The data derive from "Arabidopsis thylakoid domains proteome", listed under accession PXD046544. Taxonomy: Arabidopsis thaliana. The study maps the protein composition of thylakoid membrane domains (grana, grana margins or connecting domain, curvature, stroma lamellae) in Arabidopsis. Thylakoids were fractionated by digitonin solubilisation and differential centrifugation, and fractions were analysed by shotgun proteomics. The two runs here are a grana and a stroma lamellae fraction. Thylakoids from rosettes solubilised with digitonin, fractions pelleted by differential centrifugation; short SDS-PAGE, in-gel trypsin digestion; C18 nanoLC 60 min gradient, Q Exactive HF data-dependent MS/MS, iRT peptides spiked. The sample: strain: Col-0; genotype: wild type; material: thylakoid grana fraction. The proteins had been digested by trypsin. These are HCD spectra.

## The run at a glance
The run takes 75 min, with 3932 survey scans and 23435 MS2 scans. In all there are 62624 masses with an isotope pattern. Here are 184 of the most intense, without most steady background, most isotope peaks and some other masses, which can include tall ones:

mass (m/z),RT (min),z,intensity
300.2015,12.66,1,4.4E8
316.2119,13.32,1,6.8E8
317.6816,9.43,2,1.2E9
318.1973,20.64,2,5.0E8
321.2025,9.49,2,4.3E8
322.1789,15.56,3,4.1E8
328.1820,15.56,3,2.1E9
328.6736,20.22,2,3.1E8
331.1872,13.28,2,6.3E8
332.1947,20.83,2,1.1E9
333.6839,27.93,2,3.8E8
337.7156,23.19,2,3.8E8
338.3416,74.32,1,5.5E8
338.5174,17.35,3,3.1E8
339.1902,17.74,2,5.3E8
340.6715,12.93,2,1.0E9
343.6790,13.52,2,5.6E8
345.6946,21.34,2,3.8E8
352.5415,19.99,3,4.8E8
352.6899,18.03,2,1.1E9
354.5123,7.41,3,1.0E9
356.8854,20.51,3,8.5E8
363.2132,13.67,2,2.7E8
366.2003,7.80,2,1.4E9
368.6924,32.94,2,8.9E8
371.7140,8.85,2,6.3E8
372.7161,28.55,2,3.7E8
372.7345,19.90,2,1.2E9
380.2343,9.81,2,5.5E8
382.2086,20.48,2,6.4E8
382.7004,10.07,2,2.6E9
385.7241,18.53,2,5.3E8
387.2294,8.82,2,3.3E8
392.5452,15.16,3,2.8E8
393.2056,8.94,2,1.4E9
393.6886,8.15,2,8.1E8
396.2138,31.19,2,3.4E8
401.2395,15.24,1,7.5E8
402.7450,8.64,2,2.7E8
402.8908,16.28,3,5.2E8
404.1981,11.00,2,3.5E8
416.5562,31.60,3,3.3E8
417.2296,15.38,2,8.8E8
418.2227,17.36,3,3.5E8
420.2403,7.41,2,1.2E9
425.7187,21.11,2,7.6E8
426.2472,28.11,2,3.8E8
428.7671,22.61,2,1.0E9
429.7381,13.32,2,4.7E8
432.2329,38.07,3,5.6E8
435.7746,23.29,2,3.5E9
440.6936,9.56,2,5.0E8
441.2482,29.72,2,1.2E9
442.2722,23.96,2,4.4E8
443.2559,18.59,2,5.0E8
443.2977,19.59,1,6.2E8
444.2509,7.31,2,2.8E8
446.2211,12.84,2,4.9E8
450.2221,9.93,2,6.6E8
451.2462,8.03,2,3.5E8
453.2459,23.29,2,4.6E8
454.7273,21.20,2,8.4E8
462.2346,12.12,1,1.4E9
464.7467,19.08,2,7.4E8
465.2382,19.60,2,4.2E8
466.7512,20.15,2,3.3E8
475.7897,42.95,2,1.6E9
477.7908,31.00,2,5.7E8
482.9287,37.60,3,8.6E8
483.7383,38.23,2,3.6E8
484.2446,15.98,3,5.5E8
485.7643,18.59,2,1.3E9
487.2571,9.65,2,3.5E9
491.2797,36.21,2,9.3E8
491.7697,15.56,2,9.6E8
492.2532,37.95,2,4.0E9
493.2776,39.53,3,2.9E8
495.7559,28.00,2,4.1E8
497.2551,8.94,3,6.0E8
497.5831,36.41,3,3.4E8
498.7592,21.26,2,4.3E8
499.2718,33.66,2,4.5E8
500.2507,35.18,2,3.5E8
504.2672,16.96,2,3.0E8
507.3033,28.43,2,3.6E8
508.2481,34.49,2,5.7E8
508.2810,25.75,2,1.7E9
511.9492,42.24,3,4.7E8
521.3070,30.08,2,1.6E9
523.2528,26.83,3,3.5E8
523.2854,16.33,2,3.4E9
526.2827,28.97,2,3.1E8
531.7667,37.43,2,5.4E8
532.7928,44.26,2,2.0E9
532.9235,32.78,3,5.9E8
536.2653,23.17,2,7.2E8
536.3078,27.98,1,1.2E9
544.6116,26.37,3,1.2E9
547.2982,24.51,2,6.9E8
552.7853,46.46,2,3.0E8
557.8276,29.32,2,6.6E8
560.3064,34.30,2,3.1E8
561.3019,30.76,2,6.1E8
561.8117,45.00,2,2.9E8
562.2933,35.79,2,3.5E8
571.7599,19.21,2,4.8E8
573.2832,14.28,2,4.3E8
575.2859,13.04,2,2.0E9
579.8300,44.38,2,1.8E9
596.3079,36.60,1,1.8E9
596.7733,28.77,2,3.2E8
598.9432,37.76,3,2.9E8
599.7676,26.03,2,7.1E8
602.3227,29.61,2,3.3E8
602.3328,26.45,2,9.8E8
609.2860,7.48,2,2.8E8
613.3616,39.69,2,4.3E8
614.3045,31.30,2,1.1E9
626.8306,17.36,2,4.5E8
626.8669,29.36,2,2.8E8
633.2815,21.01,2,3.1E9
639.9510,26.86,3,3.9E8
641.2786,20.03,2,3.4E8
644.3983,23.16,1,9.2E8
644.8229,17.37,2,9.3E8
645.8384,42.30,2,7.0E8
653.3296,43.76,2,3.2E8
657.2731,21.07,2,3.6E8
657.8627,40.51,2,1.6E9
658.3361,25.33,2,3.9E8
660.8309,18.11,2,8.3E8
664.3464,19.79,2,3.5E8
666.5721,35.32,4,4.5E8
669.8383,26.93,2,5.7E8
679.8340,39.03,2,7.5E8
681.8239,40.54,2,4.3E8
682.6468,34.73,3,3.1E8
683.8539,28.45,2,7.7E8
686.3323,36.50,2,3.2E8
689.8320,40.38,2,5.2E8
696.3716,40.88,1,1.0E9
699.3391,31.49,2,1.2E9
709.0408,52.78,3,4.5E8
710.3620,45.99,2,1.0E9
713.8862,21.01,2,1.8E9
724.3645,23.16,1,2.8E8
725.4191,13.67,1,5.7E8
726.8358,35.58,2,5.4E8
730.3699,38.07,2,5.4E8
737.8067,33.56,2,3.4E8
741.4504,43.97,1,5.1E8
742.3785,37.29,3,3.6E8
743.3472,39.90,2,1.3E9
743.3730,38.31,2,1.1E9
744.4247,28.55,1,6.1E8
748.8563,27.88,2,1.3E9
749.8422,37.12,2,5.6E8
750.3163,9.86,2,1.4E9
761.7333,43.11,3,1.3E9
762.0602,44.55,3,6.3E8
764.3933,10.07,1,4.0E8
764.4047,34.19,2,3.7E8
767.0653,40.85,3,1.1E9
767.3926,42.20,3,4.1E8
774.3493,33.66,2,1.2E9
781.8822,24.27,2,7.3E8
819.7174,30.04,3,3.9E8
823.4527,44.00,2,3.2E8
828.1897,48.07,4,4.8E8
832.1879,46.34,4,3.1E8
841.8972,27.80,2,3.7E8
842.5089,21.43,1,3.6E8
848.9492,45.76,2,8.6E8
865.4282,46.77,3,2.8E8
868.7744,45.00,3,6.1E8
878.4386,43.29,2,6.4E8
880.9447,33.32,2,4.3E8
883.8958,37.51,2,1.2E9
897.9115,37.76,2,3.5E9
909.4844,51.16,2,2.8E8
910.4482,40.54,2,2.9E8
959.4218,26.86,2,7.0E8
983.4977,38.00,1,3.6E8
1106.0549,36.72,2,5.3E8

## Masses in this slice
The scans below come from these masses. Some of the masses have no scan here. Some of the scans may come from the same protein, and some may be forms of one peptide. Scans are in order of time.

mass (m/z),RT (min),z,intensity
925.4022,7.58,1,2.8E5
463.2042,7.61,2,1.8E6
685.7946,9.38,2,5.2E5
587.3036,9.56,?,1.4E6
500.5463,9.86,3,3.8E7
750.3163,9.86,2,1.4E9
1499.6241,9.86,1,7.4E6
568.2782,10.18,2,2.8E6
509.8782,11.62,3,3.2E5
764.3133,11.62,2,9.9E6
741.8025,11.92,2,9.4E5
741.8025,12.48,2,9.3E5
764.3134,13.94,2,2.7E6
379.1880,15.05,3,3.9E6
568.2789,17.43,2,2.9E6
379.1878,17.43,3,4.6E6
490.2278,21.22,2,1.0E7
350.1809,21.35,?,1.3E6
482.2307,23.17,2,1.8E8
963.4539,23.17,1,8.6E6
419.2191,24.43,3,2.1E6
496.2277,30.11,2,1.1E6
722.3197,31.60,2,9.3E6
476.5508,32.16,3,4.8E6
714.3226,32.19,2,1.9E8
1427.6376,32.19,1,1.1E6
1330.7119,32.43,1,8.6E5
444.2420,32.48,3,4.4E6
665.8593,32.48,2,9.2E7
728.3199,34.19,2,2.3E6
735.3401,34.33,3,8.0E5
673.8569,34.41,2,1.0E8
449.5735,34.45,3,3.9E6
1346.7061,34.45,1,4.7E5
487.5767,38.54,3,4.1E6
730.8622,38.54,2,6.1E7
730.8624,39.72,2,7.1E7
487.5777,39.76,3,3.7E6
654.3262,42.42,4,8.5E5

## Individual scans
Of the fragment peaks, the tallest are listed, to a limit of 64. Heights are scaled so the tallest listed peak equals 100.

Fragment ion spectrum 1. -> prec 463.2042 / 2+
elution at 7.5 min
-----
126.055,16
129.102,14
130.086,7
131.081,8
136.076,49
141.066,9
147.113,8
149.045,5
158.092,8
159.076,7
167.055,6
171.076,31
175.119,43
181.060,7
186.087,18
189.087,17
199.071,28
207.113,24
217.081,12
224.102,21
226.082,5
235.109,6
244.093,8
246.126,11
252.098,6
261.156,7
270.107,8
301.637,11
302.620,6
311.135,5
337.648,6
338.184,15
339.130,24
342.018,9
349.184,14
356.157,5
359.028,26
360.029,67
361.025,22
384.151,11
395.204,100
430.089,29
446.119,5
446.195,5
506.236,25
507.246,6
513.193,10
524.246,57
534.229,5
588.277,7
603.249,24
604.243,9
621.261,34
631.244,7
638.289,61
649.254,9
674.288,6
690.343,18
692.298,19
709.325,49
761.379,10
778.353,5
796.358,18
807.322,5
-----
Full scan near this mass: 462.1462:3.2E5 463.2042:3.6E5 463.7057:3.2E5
Potential peptides:
1) ESANEGYR, very strong, 99%
Assigned peaks:
mz,ion
175.119,y1
338.184,y2
395.204,y3
524.246,y4
638.289,y5
709.325,y6
796.358,y7
217.081,b2
158.092,y1-17
506.236,y4-18
621.261,y5-17
311.135,y5-17^2
692.298,y6-17
778.353,y7-18
199.071,b2-18
270.107,b3-18
384.151,b4-18
513.193,b5-18
189.087,a2
131.081,int. SA-28
141.066,int. SA-18
159.076,int. SA
186.087,int. AN
226.082,int. NE-18
244.093,int. NE
136.076,immonium Y

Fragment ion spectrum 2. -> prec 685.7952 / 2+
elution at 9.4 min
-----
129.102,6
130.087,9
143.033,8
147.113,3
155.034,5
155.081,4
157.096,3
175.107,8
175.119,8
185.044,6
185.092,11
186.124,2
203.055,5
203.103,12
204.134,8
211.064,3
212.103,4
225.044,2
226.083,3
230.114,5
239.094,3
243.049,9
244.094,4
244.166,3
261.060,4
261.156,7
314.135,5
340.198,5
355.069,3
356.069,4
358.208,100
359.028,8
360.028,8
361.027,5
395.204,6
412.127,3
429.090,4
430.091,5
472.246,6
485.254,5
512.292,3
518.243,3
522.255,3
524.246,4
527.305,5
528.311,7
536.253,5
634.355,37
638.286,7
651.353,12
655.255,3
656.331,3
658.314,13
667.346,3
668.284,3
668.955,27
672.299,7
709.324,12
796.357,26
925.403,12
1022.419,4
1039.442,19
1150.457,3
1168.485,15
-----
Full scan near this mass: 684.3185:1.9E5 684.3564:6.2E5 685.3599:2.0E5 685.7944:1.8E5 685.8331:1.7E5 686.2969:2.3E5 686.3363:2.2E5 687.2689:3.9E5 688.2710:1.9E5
Against scan 1, this peptide measures about 445.18 Da heavier. Shared peaks include that scan's y1, y3, y4, y5, y6 and y7.
Potential peptides:
1) TTENESANEGYR, very strong, 99%
Assigned peaks:
mz,ion
175.119,y1
395.204,y3
524.246,y4
638.286,y5
709.324,y6
796.357,y7
925.403,y8
1039.442,y9
1168.485,y10
203.103,b2
1022.419,y9-17
185.092,b2-18
314.135,b3-18
175.107,a2

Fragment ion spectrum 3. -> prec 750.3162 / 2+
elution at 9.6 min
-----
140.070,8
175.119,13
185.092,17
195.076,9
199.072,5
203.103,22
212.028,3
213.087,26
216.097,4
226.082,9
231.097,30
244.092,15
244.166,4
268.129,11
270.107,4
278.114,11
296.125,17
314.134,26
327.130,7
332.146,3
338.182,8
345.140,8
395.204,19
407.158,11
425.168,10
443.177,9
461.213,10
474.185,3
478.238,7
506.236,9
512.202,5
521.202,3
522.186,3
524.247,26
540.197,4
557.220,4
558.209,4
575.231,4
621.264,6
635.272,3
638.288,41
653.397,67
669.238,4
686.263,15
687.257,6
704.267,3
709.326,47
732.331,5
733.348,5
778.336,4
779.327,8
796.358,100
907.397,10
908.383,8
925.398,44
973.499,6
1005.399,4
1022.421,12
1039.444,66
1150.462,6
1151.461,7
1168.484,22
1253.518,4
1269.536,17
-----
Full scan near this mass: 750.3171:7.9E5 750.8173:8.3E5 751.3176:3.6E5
Compared with scan 2, the neutral mass is about 129.04 Da heavier. Recurring here: scan 2's y3, y4, y5, y6, y7, y8, y9 and y10. Shifted by that mass: that scan's b2 to 332.146 (b3 here).
Potential peptides:
1) ETTENESANEGYR, very strong, 99%
Assigned peaks:
mz,ion
175.119,y1
338.182,y2
395.204,y3
524.247,y4
638.288,y5
709.326,y6
796.358,y7
925.398,y8
1039.444,y9
1168.484,y10
1269.536,y11
635.272,y11^2
231.097,b2
332.146,b3
575.231,b5
704.267,b6
506.236,y4-18
621.264,y5-17
779.327,y7-17
907.397,y8-18
908.383,y8-17
1022.421,y9-17
1151.461,y10-17
213.087,b2-18
314.134,b3-18
443.177,b4-18
557.220,b5-18
558.209,b5-17
686.263,b6-18
203.103,a2
216.097,int. EN-28
226.082,int. EN-18
244.092,int. EN
327.130,int. TEN-18
345.140,int. TEN
474.185,int. TENE

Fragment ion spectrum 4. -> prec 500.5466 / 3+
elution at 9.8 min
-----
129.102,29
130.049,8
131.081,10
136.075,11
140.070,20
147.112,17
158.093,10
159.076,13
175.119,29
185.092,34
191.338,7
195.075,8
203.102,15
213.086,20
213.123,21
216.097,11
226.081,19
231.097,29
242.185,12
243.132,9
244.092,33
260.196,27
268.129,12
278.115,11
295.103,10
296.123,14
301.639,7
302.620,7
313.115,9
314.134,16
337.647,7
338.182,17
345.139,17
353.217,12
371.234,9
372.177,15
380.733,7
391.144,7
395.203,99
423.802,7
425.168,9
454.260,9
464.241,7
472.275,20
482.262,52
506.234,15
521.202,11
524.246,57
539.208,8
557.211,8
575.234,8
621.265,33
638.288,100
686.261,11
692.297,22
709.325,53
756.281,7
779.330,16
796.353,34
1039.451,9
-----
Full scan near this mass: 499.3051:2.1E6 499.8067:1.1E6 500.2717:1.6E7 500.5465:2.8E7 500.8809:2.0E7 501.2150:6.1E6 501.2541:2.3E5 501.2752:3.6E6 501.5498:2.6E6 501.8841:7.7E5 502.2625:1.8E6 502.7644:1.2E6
The same neutral mass as scan 3, in a different charge state and at about the same time. Shared peaks include that scan's y1, y2, y3, y4, y5, y6, y7 and y9.
Potential peptides:
1) ETTENESANEGYR, very strong, 99%
Assigned peaks:
mz,ion
175.119,y1
338.182,y2
395.203,y3
524.246,y4
638.288,y5
709.325,y6
796.353,y7
1039.451,y9
231.097,b2
575.234,b5
158.093,y1-17
506.234,y4-18
621.265,y5-17
692.297,y6-17
779.330,y7-17
213.086,b2-18
314.134,b3-18
686.261,b6-18
203.102,a2
131.081,int. SA-28
159.076,int. SA
216.097,int. EN-28
226.081,int. EN-18
244.092,int. EN
345.139,int. TEN
136.075,immonium Y

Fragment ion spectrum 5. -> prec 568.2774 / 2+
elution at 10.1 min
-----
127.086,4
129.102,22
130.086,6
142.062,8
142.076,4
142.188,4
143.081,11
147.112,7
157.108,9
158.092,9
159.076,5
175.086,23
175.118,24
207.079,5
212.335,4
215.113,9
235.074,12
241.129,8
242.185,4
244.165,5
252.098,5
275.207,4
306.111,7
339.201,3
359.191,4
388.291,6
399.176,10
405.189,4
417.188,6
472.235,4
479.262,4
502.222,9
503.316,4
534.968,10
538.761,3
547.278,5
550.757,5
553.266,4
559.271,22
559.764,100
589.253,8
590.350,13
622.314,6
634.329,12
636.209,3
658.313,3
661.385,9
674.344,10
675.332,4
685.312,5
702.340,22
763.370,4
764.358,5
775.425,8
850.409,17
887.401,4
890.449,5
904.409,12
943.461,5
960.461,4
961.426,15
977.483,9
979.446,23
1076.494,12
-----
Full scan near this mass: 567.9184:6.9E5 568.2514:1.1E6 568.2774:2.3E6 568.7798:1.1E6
Potential peptides:
1) RESESLW(+15.99)GR, strong, 90%
Assigned peaks:
mz,ion
175.118,y1
634.329,y5
763.370,y6
850.409,y7
979.446,y8
502.222,b4
589.253,b5
702.340,b6
904.409,b7
961.426,b8
157.108,y1-18
158.092,y1-17
215.113,y2-17
417.188,y3-17
685.312,b6-17
674.344,a6
559.271,prec-18^2
559.764,prec-17^2

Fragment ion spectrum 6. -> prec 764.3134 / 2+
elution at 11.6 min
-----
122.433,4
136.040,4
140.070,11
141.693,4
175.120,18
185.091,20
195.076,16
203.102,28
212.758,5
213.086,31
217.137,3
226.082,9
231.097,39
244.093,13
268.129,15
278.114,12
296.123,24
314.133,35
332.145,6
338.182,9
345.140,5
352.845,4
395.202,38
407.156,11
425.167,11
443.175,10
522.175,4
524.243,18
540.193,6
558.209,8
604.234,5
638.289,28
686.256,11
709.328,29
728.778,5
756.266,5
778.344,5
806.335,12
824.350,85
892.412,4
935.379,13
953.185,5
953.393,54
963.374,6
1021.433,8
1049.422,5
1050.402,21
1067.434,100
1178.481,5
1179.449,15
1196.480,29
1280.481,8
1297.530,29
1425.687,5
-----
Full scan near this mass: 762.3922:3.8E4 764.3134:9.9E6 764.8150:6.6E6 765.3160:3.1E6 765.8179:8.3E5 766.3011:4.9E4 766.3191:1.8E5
Against scan 4, this peptide measures about 27.99 Da heavier. The peaks in common include scan 4's b2, y1, y2, y3, y4, y5 and y6. Shifted by that mass: that scan's y7 to 824.350, y9 to 1067.434.
Potential peptides:
1) ETTENES(+27.99)ANEGYR, strong, 90%
Assigned peaks:
mz,ion
175.120,y1
338.182,y2
395.202,y3
524.243,y4
638.289,y5
709.328,y6
824.350,y7
953.393,y8
1067.434,y9
1196.480,y10
1297.530,y11
231.097,b2
332.145,b3
806.335,y7-18
935.379,y8-18
1049.422,y9-18
1050.402,y9-17
1178.481,y10-18
1179.449,y10-17
213.086,b2-18
314.133,b3-18
443.175,b4-18
558.209,b5-17
686.256,b6-18
203.102,a2
226.082,int. EN-18
244.093,int. EN
345.140,int. TEN

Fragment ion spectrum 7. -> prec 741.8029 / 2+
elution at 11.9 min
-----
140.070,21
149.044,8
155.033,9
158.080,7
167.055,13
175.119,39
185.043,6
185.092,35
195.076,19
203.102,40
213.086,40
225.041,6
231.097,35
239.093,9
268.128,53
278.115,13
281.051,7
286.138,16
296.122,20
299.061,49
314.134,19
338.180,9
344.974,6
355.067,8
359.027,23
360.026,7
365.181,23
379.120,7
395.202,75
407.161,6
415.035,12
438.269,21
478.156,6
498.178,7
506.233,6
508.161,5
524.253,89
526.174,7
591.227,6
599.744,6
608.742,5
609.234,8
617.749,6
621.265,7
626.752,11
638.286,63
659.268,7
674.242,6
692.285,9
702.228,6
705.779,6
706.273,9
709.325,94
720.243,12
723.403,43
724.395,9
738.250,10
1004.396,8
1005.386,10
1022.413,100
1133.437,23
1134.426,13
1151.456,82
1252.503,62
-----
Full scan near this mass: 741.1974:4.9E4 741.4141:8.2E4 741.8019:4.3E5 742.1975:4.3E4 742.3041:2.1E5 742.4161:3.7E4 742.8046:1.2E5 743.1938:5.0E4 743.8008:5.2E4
Compared with scan 3, this peptide measures about 17.03 Da lighter. Recurring here: that scan's b2, y1, y2, y3, y5 and y6. Shifted by that mass, divided by the ion's charge: scan 3's y9 to 1022.413, y10 to 1151.456, y11 to 1252.503, y11^2 to 626.752.
Potential peptides:
1) ETTEN(-17.03)ESANEGYR, moderate, 70%
Assigned peaks:
mz,ion
175.119,y1
338.180,y2
395.202,y3
638.286,y5
709.325,y6
1022.413,y9
1151.456,y10
1252.503,y11
626.752,y11^2
231.097,b2
506.233,y4-18
621.265,y5-17
1004.396,y9-18
1005.386,y9-17
1133.437,y10-18
1134.426,y10-17
617.749,y11-18^2
213.086,b2-18
314.134,b3-18
203.102,a2

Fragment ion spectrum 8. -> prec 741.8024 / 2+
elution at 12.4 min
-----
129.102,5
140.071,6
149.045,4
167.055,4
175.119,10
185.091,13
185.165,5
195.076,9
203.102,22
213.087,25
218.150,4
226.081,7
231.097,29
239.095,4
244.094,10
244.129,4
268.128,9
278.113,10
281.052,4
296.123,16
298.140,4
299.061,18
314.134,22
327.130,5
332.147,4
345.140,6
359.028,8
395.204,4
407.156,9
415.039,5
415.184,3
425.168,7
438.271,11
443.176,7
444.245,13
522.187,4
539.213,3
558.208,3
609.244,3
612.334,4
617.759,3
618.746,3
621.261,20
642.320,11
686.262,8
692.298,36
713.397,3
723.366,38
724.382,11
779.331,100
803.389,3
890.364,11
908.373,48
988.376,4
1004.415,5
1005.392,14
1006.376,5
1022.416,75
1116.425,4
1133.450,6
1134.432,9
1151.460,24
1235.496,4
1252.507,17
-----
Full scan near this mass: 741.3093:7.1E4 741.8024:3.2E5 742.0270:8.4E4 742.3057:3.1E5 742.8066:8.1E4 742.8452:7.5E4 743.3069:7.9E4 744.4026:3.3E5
Against scan 3, the neutral mass is about 17.03 Da lighter. Shared peaks include scan 3's b2, b3, y1 and y3. Shifted by that mass: scan 3's y5 to 621.261, y6 to 692.298, y7 to 779.331, y8 to 908.373, y9 to 1022.416.
Potential peptides:
1) ETTENESAN(-17.03)EGYR, moderate, 75%
Assigned peaks:
mz,ion
175.119,y1
395.204,y3
621.261,y5
692.298,y6
779.331,y7
908.373,y8
1022.416,y9
1151.460,y10
1252.507,y11
231.097,b2
332.147,b3
890.364,y8-18
1004.415,y9-18
1005.392,y9-17
1133.450,y10-18
1134.432,y10-17
213.087,b2-18
314.134,b3-18
443.176,b4-18
558.208,b5-17
686.262,b6-18
203.102,a2
226.081,int. EN-18
244.094,int. EN
327.130,int. TEN-18
345.140,int. TEN

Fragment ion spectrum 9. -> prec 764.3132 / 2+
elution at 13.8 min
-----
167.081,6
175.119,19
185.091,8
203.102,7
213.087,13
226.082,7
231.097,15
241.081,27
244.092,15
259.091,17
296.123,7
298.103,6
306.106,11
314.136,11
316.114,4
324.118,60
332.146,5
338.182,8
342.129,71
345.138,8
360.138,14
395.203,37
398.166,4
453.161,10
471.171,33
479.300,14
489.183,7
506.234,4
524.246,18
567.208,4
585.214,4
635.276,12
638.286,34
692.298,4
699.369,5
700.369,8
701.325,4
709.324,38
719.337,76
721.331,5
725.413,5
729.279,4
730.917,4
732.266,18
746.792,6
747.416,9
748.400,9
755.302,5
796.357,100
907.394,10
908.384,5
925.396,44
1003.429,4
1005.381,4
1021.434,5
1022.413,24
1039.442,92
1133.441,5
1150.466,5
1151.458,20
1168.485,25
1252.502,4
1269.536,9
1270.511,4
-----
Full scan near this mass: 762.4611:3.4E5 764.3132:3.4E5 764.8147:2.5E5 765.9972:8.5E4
The same precursor as scan 6, but 2 min later. A modification may sit on another residue here, which would move the fragments between the two sites. The peaks in common include that scan's y1, y2, y3, y4, y5 and y6.
Potential peptides:
1) (+27.99)-ETTENESANEGYR, moderate, 80%
2) ET(+27.99)TENESANEGYR, very weak, 10%
Positional isomers that this scan does not fully resolve.
Assigned peaks, taking the likeliest candidate:
mz,ion
175.119,y1
338.182,y2
395.203,y3
524.246,y4
638.286,y5
709.324,y6
796.357,y7
925.396,y8
1039.442,y9
1168.485,y10
1269.536,y11
635.276,y11^2
259.091,b2
360.138,b3
489.183,b4
732.266,b6
506.234,y4-18
692.298,y6-17
907.394,y8-18
908.384,y8-17
1021.434,y9-18
1022.413,y9-17
1150.466,y10-18
1151.458,y10-17
1252.502,y11-17
241.081,b2-18
342.129,b3-18
471.171,b4-18
585.214,b5-18
231.097,a2
332.146,a3
755.302,prec-18^2
185.091,int. TT-18
203.102,int. TT
226.082,int. EN-18
244.092,int. EN
345.138,int. TEN

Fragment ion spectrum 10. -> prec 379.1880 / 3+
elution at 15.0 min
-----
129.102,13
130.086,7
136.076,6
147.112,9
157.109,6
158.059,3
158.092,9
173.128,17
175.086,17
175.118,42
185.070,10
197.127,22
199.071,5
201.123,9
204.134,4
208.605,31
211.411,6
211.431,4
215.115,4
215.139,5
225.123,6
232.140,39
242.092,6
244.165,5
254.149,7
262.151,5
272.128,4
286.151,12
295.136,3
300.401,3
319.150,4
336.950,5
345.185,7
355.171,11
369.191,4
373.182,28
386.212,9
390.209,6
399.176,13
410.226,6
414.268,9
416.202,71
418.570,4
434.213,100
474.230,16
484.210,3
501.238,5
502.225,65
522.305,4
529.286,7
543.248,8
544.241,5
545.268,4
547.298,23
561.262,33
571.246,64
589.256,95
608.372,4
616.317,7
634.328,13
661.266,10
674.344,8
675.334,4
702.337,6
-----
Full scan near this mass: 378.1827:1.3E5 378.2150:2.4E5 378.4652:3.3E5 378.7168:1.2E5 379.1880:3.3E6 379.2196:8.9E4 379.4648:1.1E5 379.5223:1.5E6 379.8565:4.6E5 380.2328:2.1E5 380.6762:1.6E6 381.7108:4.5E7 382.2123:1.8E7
Same neutral mass as scan 5, at another charge, but 5 min later. The peaks in common include scan 5's b4, b5, b6, y1 and y5.
Potential peptides:
1) RESESLW(+15.99)GR, strong, 90%
Assigned peaks:
mz,ion
175.118,y1
232.140,y2
434.213,y3
547.298,y4
634.328,y5
286.151,b2
373.182,b3
502.225,b4
589.256,b5
702.337,b6
157.109,y1-18
158.092,y1-17
215.115,y2-17
416.202,y3-18
529.286,y4-18
616.317,y5-18
355.171,b3-18
484.210,b4-18
571.246,b5-18
345.185,a3
474.230,a4
561.262,a5
674.344,a6
173.128,int. SL-28
201.123,int. SL

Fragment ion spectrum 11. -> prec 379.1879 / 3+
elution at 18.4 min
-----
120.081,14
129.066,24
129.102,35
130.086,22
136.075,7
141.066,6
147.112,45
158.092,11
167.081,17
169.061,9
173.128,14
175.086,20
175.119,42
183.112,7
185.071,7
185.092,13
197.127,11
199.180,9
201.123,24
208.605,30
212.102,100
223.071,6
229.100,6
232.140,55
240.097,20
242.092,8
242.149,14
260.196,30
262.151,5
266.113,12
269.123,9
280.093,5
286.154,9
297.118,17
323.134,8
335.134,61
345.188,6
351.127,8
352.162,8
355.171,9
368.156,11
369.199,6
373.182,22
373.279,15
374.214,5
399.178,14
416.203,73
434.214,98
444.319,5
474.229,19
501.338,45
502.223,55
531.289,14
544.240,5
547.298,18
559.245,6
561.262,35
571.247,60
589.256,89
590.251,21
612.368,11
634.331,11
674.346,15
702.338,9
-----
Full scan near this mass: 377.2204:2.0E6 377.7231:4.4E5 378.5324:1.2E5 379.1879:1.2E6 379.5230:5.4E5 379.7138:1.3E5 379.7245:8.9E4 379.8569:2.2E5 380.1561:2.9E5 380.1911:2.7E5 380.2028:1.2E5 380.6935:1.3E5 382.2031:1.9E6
Same precursor as scan 10, but 3 min later. Shared peaks include scan 10's b4, b5, b6, y1, y2, y3, y4 and y5.
Potential peptides:
1) RESESLW(+15.99)GR, strong, 90%
Assigned peaks:
mz,ion
175.119,y1
232.140,y2
434.214,y3
547.298,y4
634.331,y5
286.154,b2
373.182,b3
502.223,b4
589.256,b5
702.338,b6
158.092,y1-17
416.203,y3-18
269.123,b2-17
355.171,b3-18
571.247,b5-18
345.188,a3
474.229,a4
561.262,a5
674.346,a6

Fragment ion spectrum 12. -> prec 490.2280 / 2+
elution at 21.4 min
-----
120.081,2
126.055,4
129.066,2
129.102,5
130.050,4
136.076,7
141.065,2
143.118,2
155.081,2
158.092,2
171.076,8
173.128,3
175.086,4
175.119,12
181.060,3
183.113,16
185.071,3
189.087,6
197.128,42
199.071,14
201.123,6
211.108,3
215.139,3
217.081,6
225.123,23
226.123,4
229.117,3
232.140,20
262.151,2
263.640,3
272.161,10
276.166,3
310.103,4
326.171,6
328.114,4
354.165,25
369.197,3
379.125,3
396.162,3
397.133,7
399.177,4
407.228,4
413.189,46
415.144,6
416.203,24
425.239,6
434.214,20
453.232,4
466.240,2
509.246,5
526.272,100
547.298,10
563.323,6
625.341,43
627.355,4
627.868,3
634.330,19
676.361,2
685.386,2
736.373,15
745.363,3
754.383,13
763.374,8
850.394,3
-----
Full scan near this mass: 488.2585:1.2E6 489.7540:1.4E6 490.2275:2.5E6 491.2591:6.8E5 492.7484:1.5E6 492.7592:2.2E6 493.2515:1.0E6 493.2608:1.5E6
Against scan 5, the neutral mass is about 156.10 Da lighter. Recurring here: scan 5's y1, y5 and y6.
Potential peptides:
1) ESESLW(+15.99)GR, strong, 90%
Assigned peaks:
mz,ion
175.119,y1
232.140,y2
434.214,y3
547.298,y4
634.330,y5
763.374,y6
217.081,b2
158.092,y1-17
416.203,y3-18
745.363,y6-18
199.071,b2-18
328.114,b3-18
415.144,b4-18
189.087,a2

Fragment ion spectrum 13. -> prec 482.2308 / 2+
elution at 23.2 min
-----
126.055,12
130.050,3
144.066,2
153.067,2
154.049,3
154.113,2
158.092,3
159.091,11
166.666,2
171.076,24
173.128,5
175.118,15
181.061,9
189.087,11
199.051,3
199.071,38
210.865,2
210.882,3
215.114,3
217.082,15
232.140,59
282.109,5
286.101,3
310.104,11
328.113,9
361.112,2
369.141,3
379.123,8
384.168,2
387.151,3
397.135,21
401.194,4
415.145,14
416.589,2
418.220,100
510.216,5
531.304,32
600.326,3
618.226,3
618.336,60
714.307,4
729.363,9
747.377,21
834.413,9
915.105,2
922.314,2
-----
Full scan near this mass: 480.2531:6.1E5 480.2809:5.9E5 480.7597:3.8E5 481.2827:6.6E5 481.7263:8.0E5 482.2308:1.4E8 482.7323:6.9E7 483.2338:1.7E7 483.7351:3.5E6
Relative to scan 12, this peptide measures about 15.99 Da lighter. Shared peaks include scan 12's b2, y1 and y2. Shifted by that mass: that scan's y3 to 418.220, y4 to 531.304, y5 to 618.336, y6 to 747.377.
Potential peptides:
1) ESESLWGR, very strong, 99%
Assigned peaks:
mz,ion
175.118,y1
232.140,y2
418.220,y3
531.304,y4
618.336,y5
747.377,y6
834.413,y7
217.082,b2
158.092,y1-17
215.114,y2-17
401.194,y3-17
600.326,y5-18
729.363,y6-18
199.071,b2-18
328.113,b3-18
415.145,b4-18
714.307,b6-18
189.087,a2
159.091,immonium W

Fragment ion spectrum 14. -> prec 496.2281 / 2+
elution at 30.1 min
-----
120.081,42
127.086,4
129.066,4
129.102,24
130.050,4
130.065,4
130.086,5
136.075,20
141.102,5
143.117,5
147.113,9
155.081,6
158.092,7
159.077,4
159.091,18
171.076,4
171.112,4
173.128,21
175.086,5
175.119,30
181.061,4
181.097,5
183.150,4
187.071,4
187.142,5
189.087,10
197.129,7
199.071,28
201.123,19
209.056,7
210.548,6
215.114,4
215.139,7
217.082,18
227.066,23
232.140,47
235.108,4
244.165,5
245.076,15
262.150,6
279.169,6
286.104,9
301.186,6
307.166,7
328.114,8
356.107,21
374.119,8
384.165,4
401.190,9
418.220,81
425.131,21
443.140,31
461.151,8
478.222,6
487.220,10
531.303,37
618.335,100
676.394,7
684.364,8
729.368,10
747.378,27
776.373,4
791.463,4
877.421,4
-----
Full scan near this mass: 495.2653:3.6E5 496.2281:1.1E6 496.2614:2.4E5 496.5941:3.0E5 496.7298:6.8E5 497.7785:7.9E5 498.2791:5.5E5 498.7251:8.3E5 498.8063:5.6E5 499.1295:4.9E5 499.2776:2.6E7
Against scan 13, this peptide measures about 27.99 Da heavier. The peaks in common include that scan's y1, y2, y3, y4, y5 and y6. Moved by the same mass: that scan's b2 to 245.076.
Potential peptides:
1) (+27.99)-ESESLWGR, weak, 60%
2) ES(+27.99)ESLWGR, very weak, 25%
Positional isomers that this scan does not fully resolve.
Assigned peaks, taking the likeliest candidate:
mz,ion
175.119,y1
232.140,y2
418.220,y3
531.303,y4
618.335,y5
747.378,y6
245.076,b2
374.119,b3
461.151,b4
158.092,y1-17
215.114,y2-17
401.190,y3-17
729.368,y6-18
227.066,b2-18
356.107,b3-18
443.140,b4-18
130.050,a1
217.082,a2
487.220,prec-18^2
173.128,int. SL-28
201.123,int. SL
159.091,immonium W

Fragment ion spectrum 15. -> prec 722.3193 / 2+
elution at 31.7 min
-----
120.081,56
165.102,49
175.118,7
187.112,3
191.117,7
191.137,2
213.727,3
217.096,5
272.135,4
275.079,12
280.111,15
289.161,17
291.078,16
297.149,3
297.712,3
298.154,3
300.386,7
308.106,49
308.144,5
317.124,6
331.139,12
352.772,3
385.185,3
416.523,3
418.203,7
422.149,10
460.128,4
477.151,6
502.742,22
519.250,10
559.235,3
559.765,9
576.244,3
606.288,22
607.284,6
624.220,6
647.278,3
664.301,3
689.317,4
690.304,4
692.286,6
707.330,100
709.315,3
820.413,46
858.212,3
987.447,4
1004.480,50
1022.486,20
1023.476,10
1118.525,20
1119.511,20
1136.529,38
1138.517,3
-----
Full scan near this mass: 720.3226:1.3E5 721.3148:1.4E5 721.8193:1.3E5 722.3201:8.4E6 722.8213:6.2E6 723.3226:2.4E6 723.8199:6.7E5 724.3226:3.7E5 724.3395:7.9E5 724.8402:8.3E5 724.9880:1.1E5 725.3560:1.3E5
Potential peptides:
1) FC(+57.02)NW(+15.99)ITSTENR, strong, 90%
Assigned peaks:
mz,ion
175.118,y1
289.161,y2
418.203,y3
519.250,y4
606.288,y5
707.330,y6
820.413,y7
1022.486,y8
1136.529,y9
308.106,b2
422.149,b3
624.220,b4
272.135,y2-17
689.317,y6-18
690.304,y6-17
1004.480,y8-18
502.742,y8-18^2
1118.525,y9-18
1119.511,y9-17
559.765,y9-18^2
280.111,a2
275.079,int. C(+57.02)N
317.124,int. NW(+15.99)
477.151,int. C(+57.02)NW(+15.99)
120.081,immonium F

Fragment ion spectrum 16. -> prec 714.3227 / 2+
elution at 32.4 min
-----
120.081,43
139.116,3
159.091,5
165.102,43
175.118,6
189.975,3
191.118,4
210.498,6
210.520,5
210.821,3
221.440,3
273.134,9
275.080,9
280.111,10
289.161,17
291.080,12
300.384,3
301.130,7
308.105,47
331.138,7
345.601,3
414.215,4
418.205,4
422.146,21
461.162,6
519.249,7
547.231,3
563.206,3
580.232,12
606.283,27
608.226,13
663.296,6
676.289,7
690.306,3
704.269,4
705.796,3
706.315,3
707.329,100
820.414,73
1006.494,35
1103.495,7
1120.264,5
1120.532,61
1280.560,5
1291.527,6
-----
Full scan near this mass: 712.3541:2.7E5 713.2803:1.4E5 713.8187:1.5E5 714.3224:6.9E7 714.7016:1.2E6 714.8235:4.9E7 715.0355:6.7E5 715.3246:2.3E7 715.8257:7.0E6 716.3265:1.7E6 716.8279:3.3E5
Compared with scan 15, this peptide measures about 15.99 Da lighter. The peaks in common include that scan's b3, y1, y2, y3, y4, y5, y6 and y7. Shifted by that mass: that scan's b4 to 608.226, y8 to 1006.494, y9 to 1120.532.
Potential peptides:
1) FC(+57.02)NWITSTENR, very strong, 99%
Assigned peaks:
mz,ion
175.118,y1
289.161,y2
418.205,y3
519.249,y4
606.283,y5
707.329,y6
820.414,y7
1006.494,y8
1120.532,y9
1280.560,y10
308.105,b2
422.146,b3
608.226,b4
690.306,y6-17
280.111,a2
580.232,a4
273.134,int. NW-28
275.080,int. C(+57.02)N
301.130,int. NW
414.215,int. NWI
120.081,immonium F
159.091,immonium W

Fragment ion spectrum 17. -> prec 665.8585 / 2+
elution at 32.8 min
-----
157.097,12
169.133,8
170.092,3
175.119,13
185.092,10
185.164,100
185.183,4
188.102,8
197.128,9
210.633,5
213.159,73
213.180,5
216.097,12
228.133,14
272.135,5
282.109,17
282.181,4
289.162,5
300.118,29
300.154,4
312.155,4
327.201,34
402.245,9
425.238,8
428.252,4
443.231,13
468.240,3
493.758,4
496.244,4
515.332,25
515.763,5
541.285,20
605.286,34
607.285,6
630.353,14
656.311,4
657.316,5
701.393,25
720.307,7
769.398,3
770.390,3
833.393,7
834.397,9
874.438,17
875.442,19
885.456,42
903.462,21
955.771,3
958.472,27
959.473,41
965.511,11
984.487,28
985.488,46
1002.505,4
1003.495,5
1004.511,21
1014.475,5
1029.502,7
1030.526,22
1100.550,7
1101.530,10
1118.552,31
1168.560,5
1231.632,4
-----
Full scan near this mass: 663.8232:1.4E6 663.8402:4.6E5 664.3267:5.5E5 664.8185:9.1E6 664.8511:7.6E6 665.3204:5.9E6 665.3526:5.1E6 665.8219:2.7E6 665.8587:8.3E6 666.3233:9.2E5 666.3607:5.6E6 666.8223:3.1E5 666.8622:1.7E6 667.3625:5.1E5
Potential peptides:
1) VINTW(+15.99)ADIINR, strong, 90%
Assigned peaks:
mz,ion
175.119,y1
289.162,y2
402.245,y3
515.332,y4
630.353,y5
701.393,y6
903.462,y7
1004.511,y8
1118.552,y9
1231.632,y10
213.159,b2
327.201,b3
428.252,b4
272.135,y2-17
885.456,y7-18
443.231,y7-18^2
493.758,y8-18^2
1100.550,y9-18
1101.530,y9-17
185.164,a2
188.102,int. NT-28
216.097,int. NT
228.133,int. IN
300.154,int. ADI

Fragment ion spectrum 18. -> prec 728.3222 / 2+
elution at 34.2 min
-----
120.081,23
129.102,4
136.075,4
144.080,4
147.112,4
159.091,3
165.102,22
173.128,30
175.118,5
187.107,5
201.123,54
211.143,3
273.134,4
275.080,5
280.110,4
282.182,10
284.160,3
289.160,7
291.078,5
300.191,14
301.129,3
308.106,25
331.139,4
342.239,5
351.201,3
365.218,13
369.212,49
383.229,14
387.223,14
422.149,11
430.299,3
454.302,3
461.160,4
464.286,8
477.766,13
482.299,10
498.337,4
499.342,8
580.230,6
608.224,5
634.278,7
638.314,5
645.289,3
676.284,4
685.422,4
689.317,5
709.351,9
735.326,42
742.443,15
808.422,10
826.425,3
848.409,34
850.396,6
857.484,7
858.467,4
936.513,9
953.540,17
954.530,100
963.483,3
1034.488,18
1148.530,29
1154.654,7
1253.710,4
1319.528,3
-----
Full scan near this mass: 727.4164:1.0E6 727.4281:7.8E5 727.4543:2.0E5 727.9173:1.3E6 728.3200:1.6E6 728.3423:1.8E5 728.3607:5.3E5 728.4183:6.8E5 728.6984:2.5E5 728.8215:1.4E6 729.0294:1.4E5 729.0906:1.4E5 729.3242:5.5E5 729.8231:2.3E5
Against scan 16, this peptide measures about 28.00 Da heavier. Shared peaks include scan 16's b2, b3, b4, y1 and y2. Shifted by that mass: scan 16's y5 to 634.278, y6 to 735.326, y7 to 848.409, y8 to 1034.488, y9 to 1148.530.
Potential peptides:
1) FC(+57.02)NWITS(+27.99)TENR, moderate, 65%
2) FC(+57.02)NWITST(+27.99)ENR, very weak, 20%
Positional isomers that this scan does not fully resolve.
Assigned peaks, taking the likeliest candidate:
mz,ion
175.118,y1
289.160,y2
634.278,y5
735.326,y6
848.409,y7
1034.488,y8
1148.530,y9
308.106,b2
422.149,b3
608.224,b4
280.110,a2
580.230,a4
461.160,int. C(+57.02)NW
120.081,immonium F
159.091,immonium W

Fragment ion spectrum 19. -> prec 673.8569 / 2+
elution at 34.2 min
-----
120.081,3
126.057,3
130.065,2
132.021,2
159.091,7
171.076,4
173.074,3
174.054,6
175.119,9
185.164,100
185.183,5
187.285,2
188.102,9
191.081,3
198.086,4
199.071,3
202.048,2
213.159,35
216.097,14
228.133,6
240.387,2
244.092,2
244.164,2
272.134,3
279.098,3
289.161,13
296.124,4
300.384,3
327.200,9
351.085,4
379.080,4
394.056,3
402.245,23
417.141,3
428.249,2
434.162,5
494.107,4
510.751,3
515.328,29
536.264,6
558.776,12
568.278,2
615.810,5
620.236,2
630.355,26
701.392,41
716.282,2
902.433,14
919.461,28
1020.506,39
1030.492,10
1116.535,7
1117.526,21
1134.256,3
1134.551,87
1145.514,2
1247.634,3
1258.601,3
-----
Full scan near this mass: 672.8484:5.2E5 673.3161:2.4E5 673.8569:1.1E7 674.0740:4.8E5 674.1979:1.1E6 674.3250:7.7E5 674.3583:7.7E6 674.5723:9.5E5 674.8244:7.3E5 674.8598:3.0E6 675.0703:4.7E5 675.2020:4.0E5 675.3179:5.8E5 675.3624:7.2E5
Relative to scan 17, this peptide measures about 16.00 Da heavier. Shared peaks include that scan's b3, b4, y1, y2, y3, y4, y5 and y6. Moved by the same mass: scan 17's y7 to 919.461, y8 to 1020.506, y9 to 1134.551, y10 to 1247.634.
Potential peptides:
1) VINTW(+31.99)ADIINR, strong, 90%
Assigned peaks:
mz,ion
175.119,y1
289.161,y2
402.245,y3
515.328,y4
630.355,y5
701.392,y6
919.461,y7
1020.506,y8
1134.551,y9
1247.634,y10
213.159,b2
327.200,b3
428.249,b4
272.134,y2-17
902.433,y7-17
1116.535,y9-18
1117.526,y9-17
558.776,y9-18^2
615.810,y10-17^2
185.164,a2
188.102,int. NT-28
198.086,int. NT-18
216.097,int. NT
228.133,int. IN
159.091,immonium W

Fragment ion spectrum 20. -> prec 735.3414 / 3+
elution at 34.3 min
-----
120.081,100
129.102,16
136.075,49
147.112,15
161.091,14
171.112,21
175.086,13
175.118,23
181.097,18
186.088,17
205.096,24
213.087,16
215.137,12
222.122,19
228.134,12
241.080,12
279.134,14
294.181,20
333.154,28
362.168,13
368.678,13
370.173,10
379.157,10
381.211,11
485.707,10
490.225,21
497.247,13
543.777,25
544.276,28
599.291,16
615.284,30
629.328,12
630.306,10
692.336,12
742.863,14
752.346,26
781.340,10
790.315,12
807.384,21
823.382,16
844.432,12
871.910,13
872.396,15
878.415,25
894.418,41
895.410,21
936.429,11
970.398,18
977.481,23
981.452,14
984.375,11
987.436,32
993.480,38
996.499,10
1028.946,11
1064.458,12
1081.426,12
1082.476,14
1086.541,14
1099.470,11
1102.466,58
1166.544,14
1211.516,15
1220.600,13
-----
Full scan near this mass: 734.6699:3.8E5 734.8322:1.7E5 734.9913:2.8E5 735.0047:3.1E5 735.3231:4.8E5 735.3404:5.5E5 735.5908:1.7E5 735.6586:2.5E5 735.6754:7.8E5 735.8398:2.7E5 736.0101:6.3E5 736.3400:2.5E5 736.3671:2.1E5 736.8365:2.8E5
Potential peptides:
1) FGQEEETYNIVAAH(+15.99)GYFGR, moderate, 70%
Assigned peaks:
mz,ion
175.118,y1
599.291,y5
752.346,y6
823.382,y7
894.418,y8
993.480,y9
497.247,y9^2
692.336,y12^2
742.863,y13^2
807.384,y14^2
871.910,y15^2
936.429,y16^2
205.096,b2
333.154,b3
1211.516,b10
171.112,int. VA
186.088,int. GQ
228.134,int. NI
379.157,int. TYN
120.081,immonium F
136.075,immonium Y

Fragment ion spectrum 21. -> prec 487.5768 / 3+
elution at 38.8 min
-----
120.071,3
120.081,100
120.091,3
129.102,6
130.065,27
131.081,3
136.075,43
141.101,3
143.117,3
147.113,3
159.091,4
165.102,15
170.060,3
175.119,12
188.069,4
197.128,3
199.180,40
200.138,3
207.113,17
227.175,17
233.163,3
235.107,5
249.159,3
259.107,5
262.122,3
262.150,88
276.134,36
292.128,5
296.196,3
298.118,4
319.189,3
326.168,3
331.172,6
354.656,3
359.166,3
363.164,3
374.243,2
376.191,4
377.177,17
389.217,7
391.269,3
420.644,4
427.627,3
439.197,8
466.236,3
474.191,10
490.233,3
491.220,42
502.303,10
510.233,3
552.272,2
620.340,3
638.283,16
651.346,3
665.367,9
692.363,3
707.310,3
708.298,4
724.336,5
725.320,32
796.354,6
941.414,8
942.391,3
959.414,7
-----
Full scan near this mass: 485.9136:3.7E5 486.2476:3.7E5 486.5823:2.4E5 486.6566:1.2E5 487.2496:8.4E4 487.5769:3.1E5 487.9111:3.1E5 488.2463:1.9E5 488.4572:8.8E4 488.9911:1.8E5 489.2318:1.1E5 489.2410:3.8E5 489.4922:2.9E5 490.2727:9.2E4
Potential peptides:
1) LIFQYASFNN(+0.98)SR, strong, 90%
2) LIFQYASFN(+0.98)NSR, very weak, 10%
Positional isomers that this scan does not fully resolve.
Assigned peaks, taking the likeliest candidate:
mz,ion
175.119,y1
262.150,y2
377.177,y3
491.220,y4
638.283,y5
725.320,y6
363.164,y6^2
796.354,y7
959.414,y8
227.175,b2
374.243,b3
502.303,b4
665.367,b5
359.166,y3-18
474.191,y4-17
707.310,y6-18
708.298,y6-17
941.414,y8-18
942.391,y8-17
199.180,a2
207.113,int. YA-28
235.107,int. YA
276.134,int. FQ
292.128,int. QY
389.217,int. IFQ
439.197,int. FQY
510.233,int. FQYA
120.081,immonium F
136.075,immonium Y

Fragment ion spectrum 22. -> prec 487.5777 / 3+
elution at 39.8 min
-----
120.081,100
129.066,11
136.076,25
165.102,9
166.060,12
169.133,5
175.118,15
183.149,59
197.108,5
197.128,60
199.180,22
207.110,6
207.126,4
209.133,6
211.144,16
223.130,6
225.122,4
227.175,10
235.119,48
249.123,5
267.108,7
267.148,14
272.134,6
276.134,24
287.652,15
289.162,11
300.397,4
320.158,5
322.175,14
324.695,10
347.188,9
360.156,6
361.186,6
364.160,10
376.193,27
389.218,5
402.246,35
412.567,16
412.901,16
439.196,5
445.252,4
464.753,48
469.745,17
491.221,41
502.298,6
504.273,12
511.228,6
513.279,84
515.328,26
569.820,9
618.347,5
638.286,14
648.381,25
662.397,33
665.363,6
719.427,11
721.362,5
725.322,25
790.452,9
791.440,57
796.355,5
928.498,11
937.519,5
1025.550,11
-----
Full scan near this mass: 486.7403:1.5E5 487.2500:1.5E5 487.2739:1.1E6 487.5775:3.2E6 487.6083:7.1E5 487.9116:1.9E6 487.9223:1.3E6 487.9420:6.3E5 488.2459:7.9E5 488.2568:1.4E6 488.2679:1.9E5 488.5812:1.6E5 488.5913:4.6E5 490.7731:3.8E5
The same precursor as scan 21. A modification may sit on another residue here, which would move the fragments between the two sites. Recurring here: that scan's b2, b4, b5, y1, y4, y5, y6 and y7.
Potential peptides:
1) LIFQYASFN(+0.98)NSR, strong, 95%
Assigned peaks:
mz,ion
175.118,y1
376.193,y3
491.221,y4
638.286,y5
725.322,y6
796.355,y7
227.175,b2
502.298,b4
665.363,b5
199.180,a2
389.218,int. IFQ
439.196,int. FQY
120.081,immonium F
136.076,immonium Y

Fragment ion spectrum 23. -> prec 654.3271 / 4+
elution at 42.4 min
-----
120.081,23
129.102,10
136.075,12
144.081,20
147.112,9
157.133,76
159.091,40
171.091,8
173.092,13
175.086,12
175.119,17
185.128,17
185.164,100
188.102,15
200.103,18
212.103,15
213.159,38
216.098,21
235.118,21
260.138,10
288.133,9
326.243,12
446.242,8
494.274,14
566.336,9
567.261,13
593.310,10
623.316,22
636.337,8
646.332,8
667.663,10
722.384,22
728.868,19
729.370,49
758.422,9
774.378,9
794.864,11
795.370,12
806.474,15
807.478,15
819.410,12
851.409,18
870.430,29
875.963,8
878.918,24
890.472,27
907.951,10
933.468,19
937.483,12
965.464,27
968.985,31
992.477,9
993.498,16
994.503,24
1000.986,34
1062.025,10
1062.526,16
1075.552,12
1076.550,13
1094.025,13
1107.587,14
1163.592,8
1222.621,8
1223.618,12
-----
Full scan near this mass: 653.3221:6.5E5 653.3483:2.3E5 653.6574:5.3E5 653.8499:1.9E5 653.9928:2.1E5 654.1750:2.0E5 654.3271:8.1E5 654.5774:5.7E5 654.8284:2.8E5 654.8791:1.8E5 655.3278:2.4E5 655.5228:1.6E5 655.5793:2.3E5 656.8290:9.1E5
Potential peptides:
1) VINTWADIINRANLGM(+15.99)EVM(+15.99)HER, strong, 90%
Assigned peaks:
mz,ion
175.119,y1
567.261,y9^2
794.864,y13^2
851.409,y14^2
907.951,y15^2
965.464,y16^2
1000.986,y17^2
667.663,y17^3
1094.025,y18^2
213.159,b2
819.410,y14-64^2
933.468,y16-64^2
968.985,y17-64^2
992.477,y17-17^2
1062.025,y18-64^2
185.164,a2
159.091,immonium W
795.370,y13^2+i
1062.526,y18-64^2+i

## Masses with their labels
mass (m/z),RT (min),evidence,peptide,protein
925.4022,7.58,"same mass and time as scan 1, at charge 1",ESANEGYR,psbA
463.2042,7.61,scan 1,ESANEGYR,psbA
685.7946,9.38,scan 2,TTENESANEGYR,psbA
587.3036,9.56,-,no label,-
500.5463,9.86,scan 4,ETTENESANEGYR,psbA
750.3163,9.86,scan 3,ETTENESANEGYR,psbA
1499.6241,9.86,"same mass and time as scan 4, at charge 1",ETTENESANEGYR,psbA
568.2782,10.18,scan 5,RESESLW(+15.99)GR,psbA
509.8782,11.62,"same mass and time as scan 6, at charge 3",ETTENES(+27.99)ANEGYR,psbA
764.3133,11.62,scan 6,ETTENES(+27.99)ANEGYR,psbA
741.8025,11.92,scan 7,ETTEN(-17.03)ESANEGYR (uncertain),"psbA, if the peptide is right"
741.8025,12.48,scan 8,ETTENESAN(-17.03)EGYR (uncertain),"psbA, if the peptide is right"
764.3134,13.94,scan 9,(+27.99)-ETTENESANEGYR (site uncertain),psbA
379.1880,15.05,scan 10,RESESLW(+15.99)GR,psbA
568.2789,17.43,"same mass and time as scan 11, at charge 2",RESESLW(+15.99)GR,psbA
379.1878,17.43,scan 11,RESESLW(+15.99)GR,psbA
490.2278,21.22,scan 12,ESESLW(+15.99)GR,psbA
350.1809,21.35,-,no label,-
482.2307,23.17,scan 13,ESESLWGR,psbA
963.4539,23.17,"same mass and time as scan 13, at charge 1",ESESLWGR,psbA
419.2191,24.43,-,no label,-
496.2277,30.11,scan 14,(+27.99)-ESESLWGR (site uncertain),psbA
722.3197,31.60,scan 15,FC(+57.02)NW(+15.99)ITSTENR,psbA
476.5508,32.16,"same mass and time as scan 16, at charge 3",FC(+57.02)NWITSTENR,psbA
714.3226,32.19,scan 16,FC(+57.02)NWITSTENR,psbA
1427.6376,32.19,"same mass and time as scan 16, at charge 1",FC(+57.02)NWITSTENR,psbA
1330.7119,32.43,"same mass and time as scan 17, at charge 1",VINTW(+15.99)ADIINR,psbA
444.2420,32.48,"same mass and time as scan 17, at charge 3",VINTW(+15.99)ADIINR,psbA
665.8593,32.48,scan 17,VINTW(+15.99)ADIINR,psbA
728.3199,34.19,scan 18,FC(+57.02)NWITS(+27.99)TENR (site uncertain),psbA
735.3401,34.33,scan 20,FGQEEETYNIVAAH(+15.99)GYFGR (uncertain),"psbA, if the peptide is right"
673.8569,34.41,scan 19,VINTW(+31.99)ADIINR,psbA
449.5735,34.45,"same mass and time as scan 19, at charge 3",VINTW(+31.99)ADIINR,psbA
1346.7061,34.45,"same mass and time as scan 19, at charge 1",VINTW(+31.99)ADIINR,psbA
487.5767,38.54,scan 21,LIFQYASFNN(+0.98)SR (site uncertain),psbA
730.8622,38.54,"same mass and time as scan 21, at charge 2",LIFQYASFNN(+0.98)SR (site uncertain),psbA
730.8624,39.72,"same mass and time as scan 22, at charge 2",LIFQYASFN(+0.98)NSR,psbA
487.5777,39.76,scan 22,LIFQYASFN(+0.98)NSR,psbA
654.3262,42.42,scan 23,VINTWADIINRANLGM(+15.99)EVM(+15.99)HER,psbA

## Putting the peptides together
- Scans 1, 2, 3, 4, 5, 6, 9, 10, 11, 12, 13, 14, 15, 16, 17, 18, 19, 21, 22 and 23: 9 peptides of Photosystem II protein D1 (psbA, P83755). These scans cover residues 8-27, 226-238, 258-269 and 313-334 of its 353 residues. Scans 7, 8 and 20 may belong here too.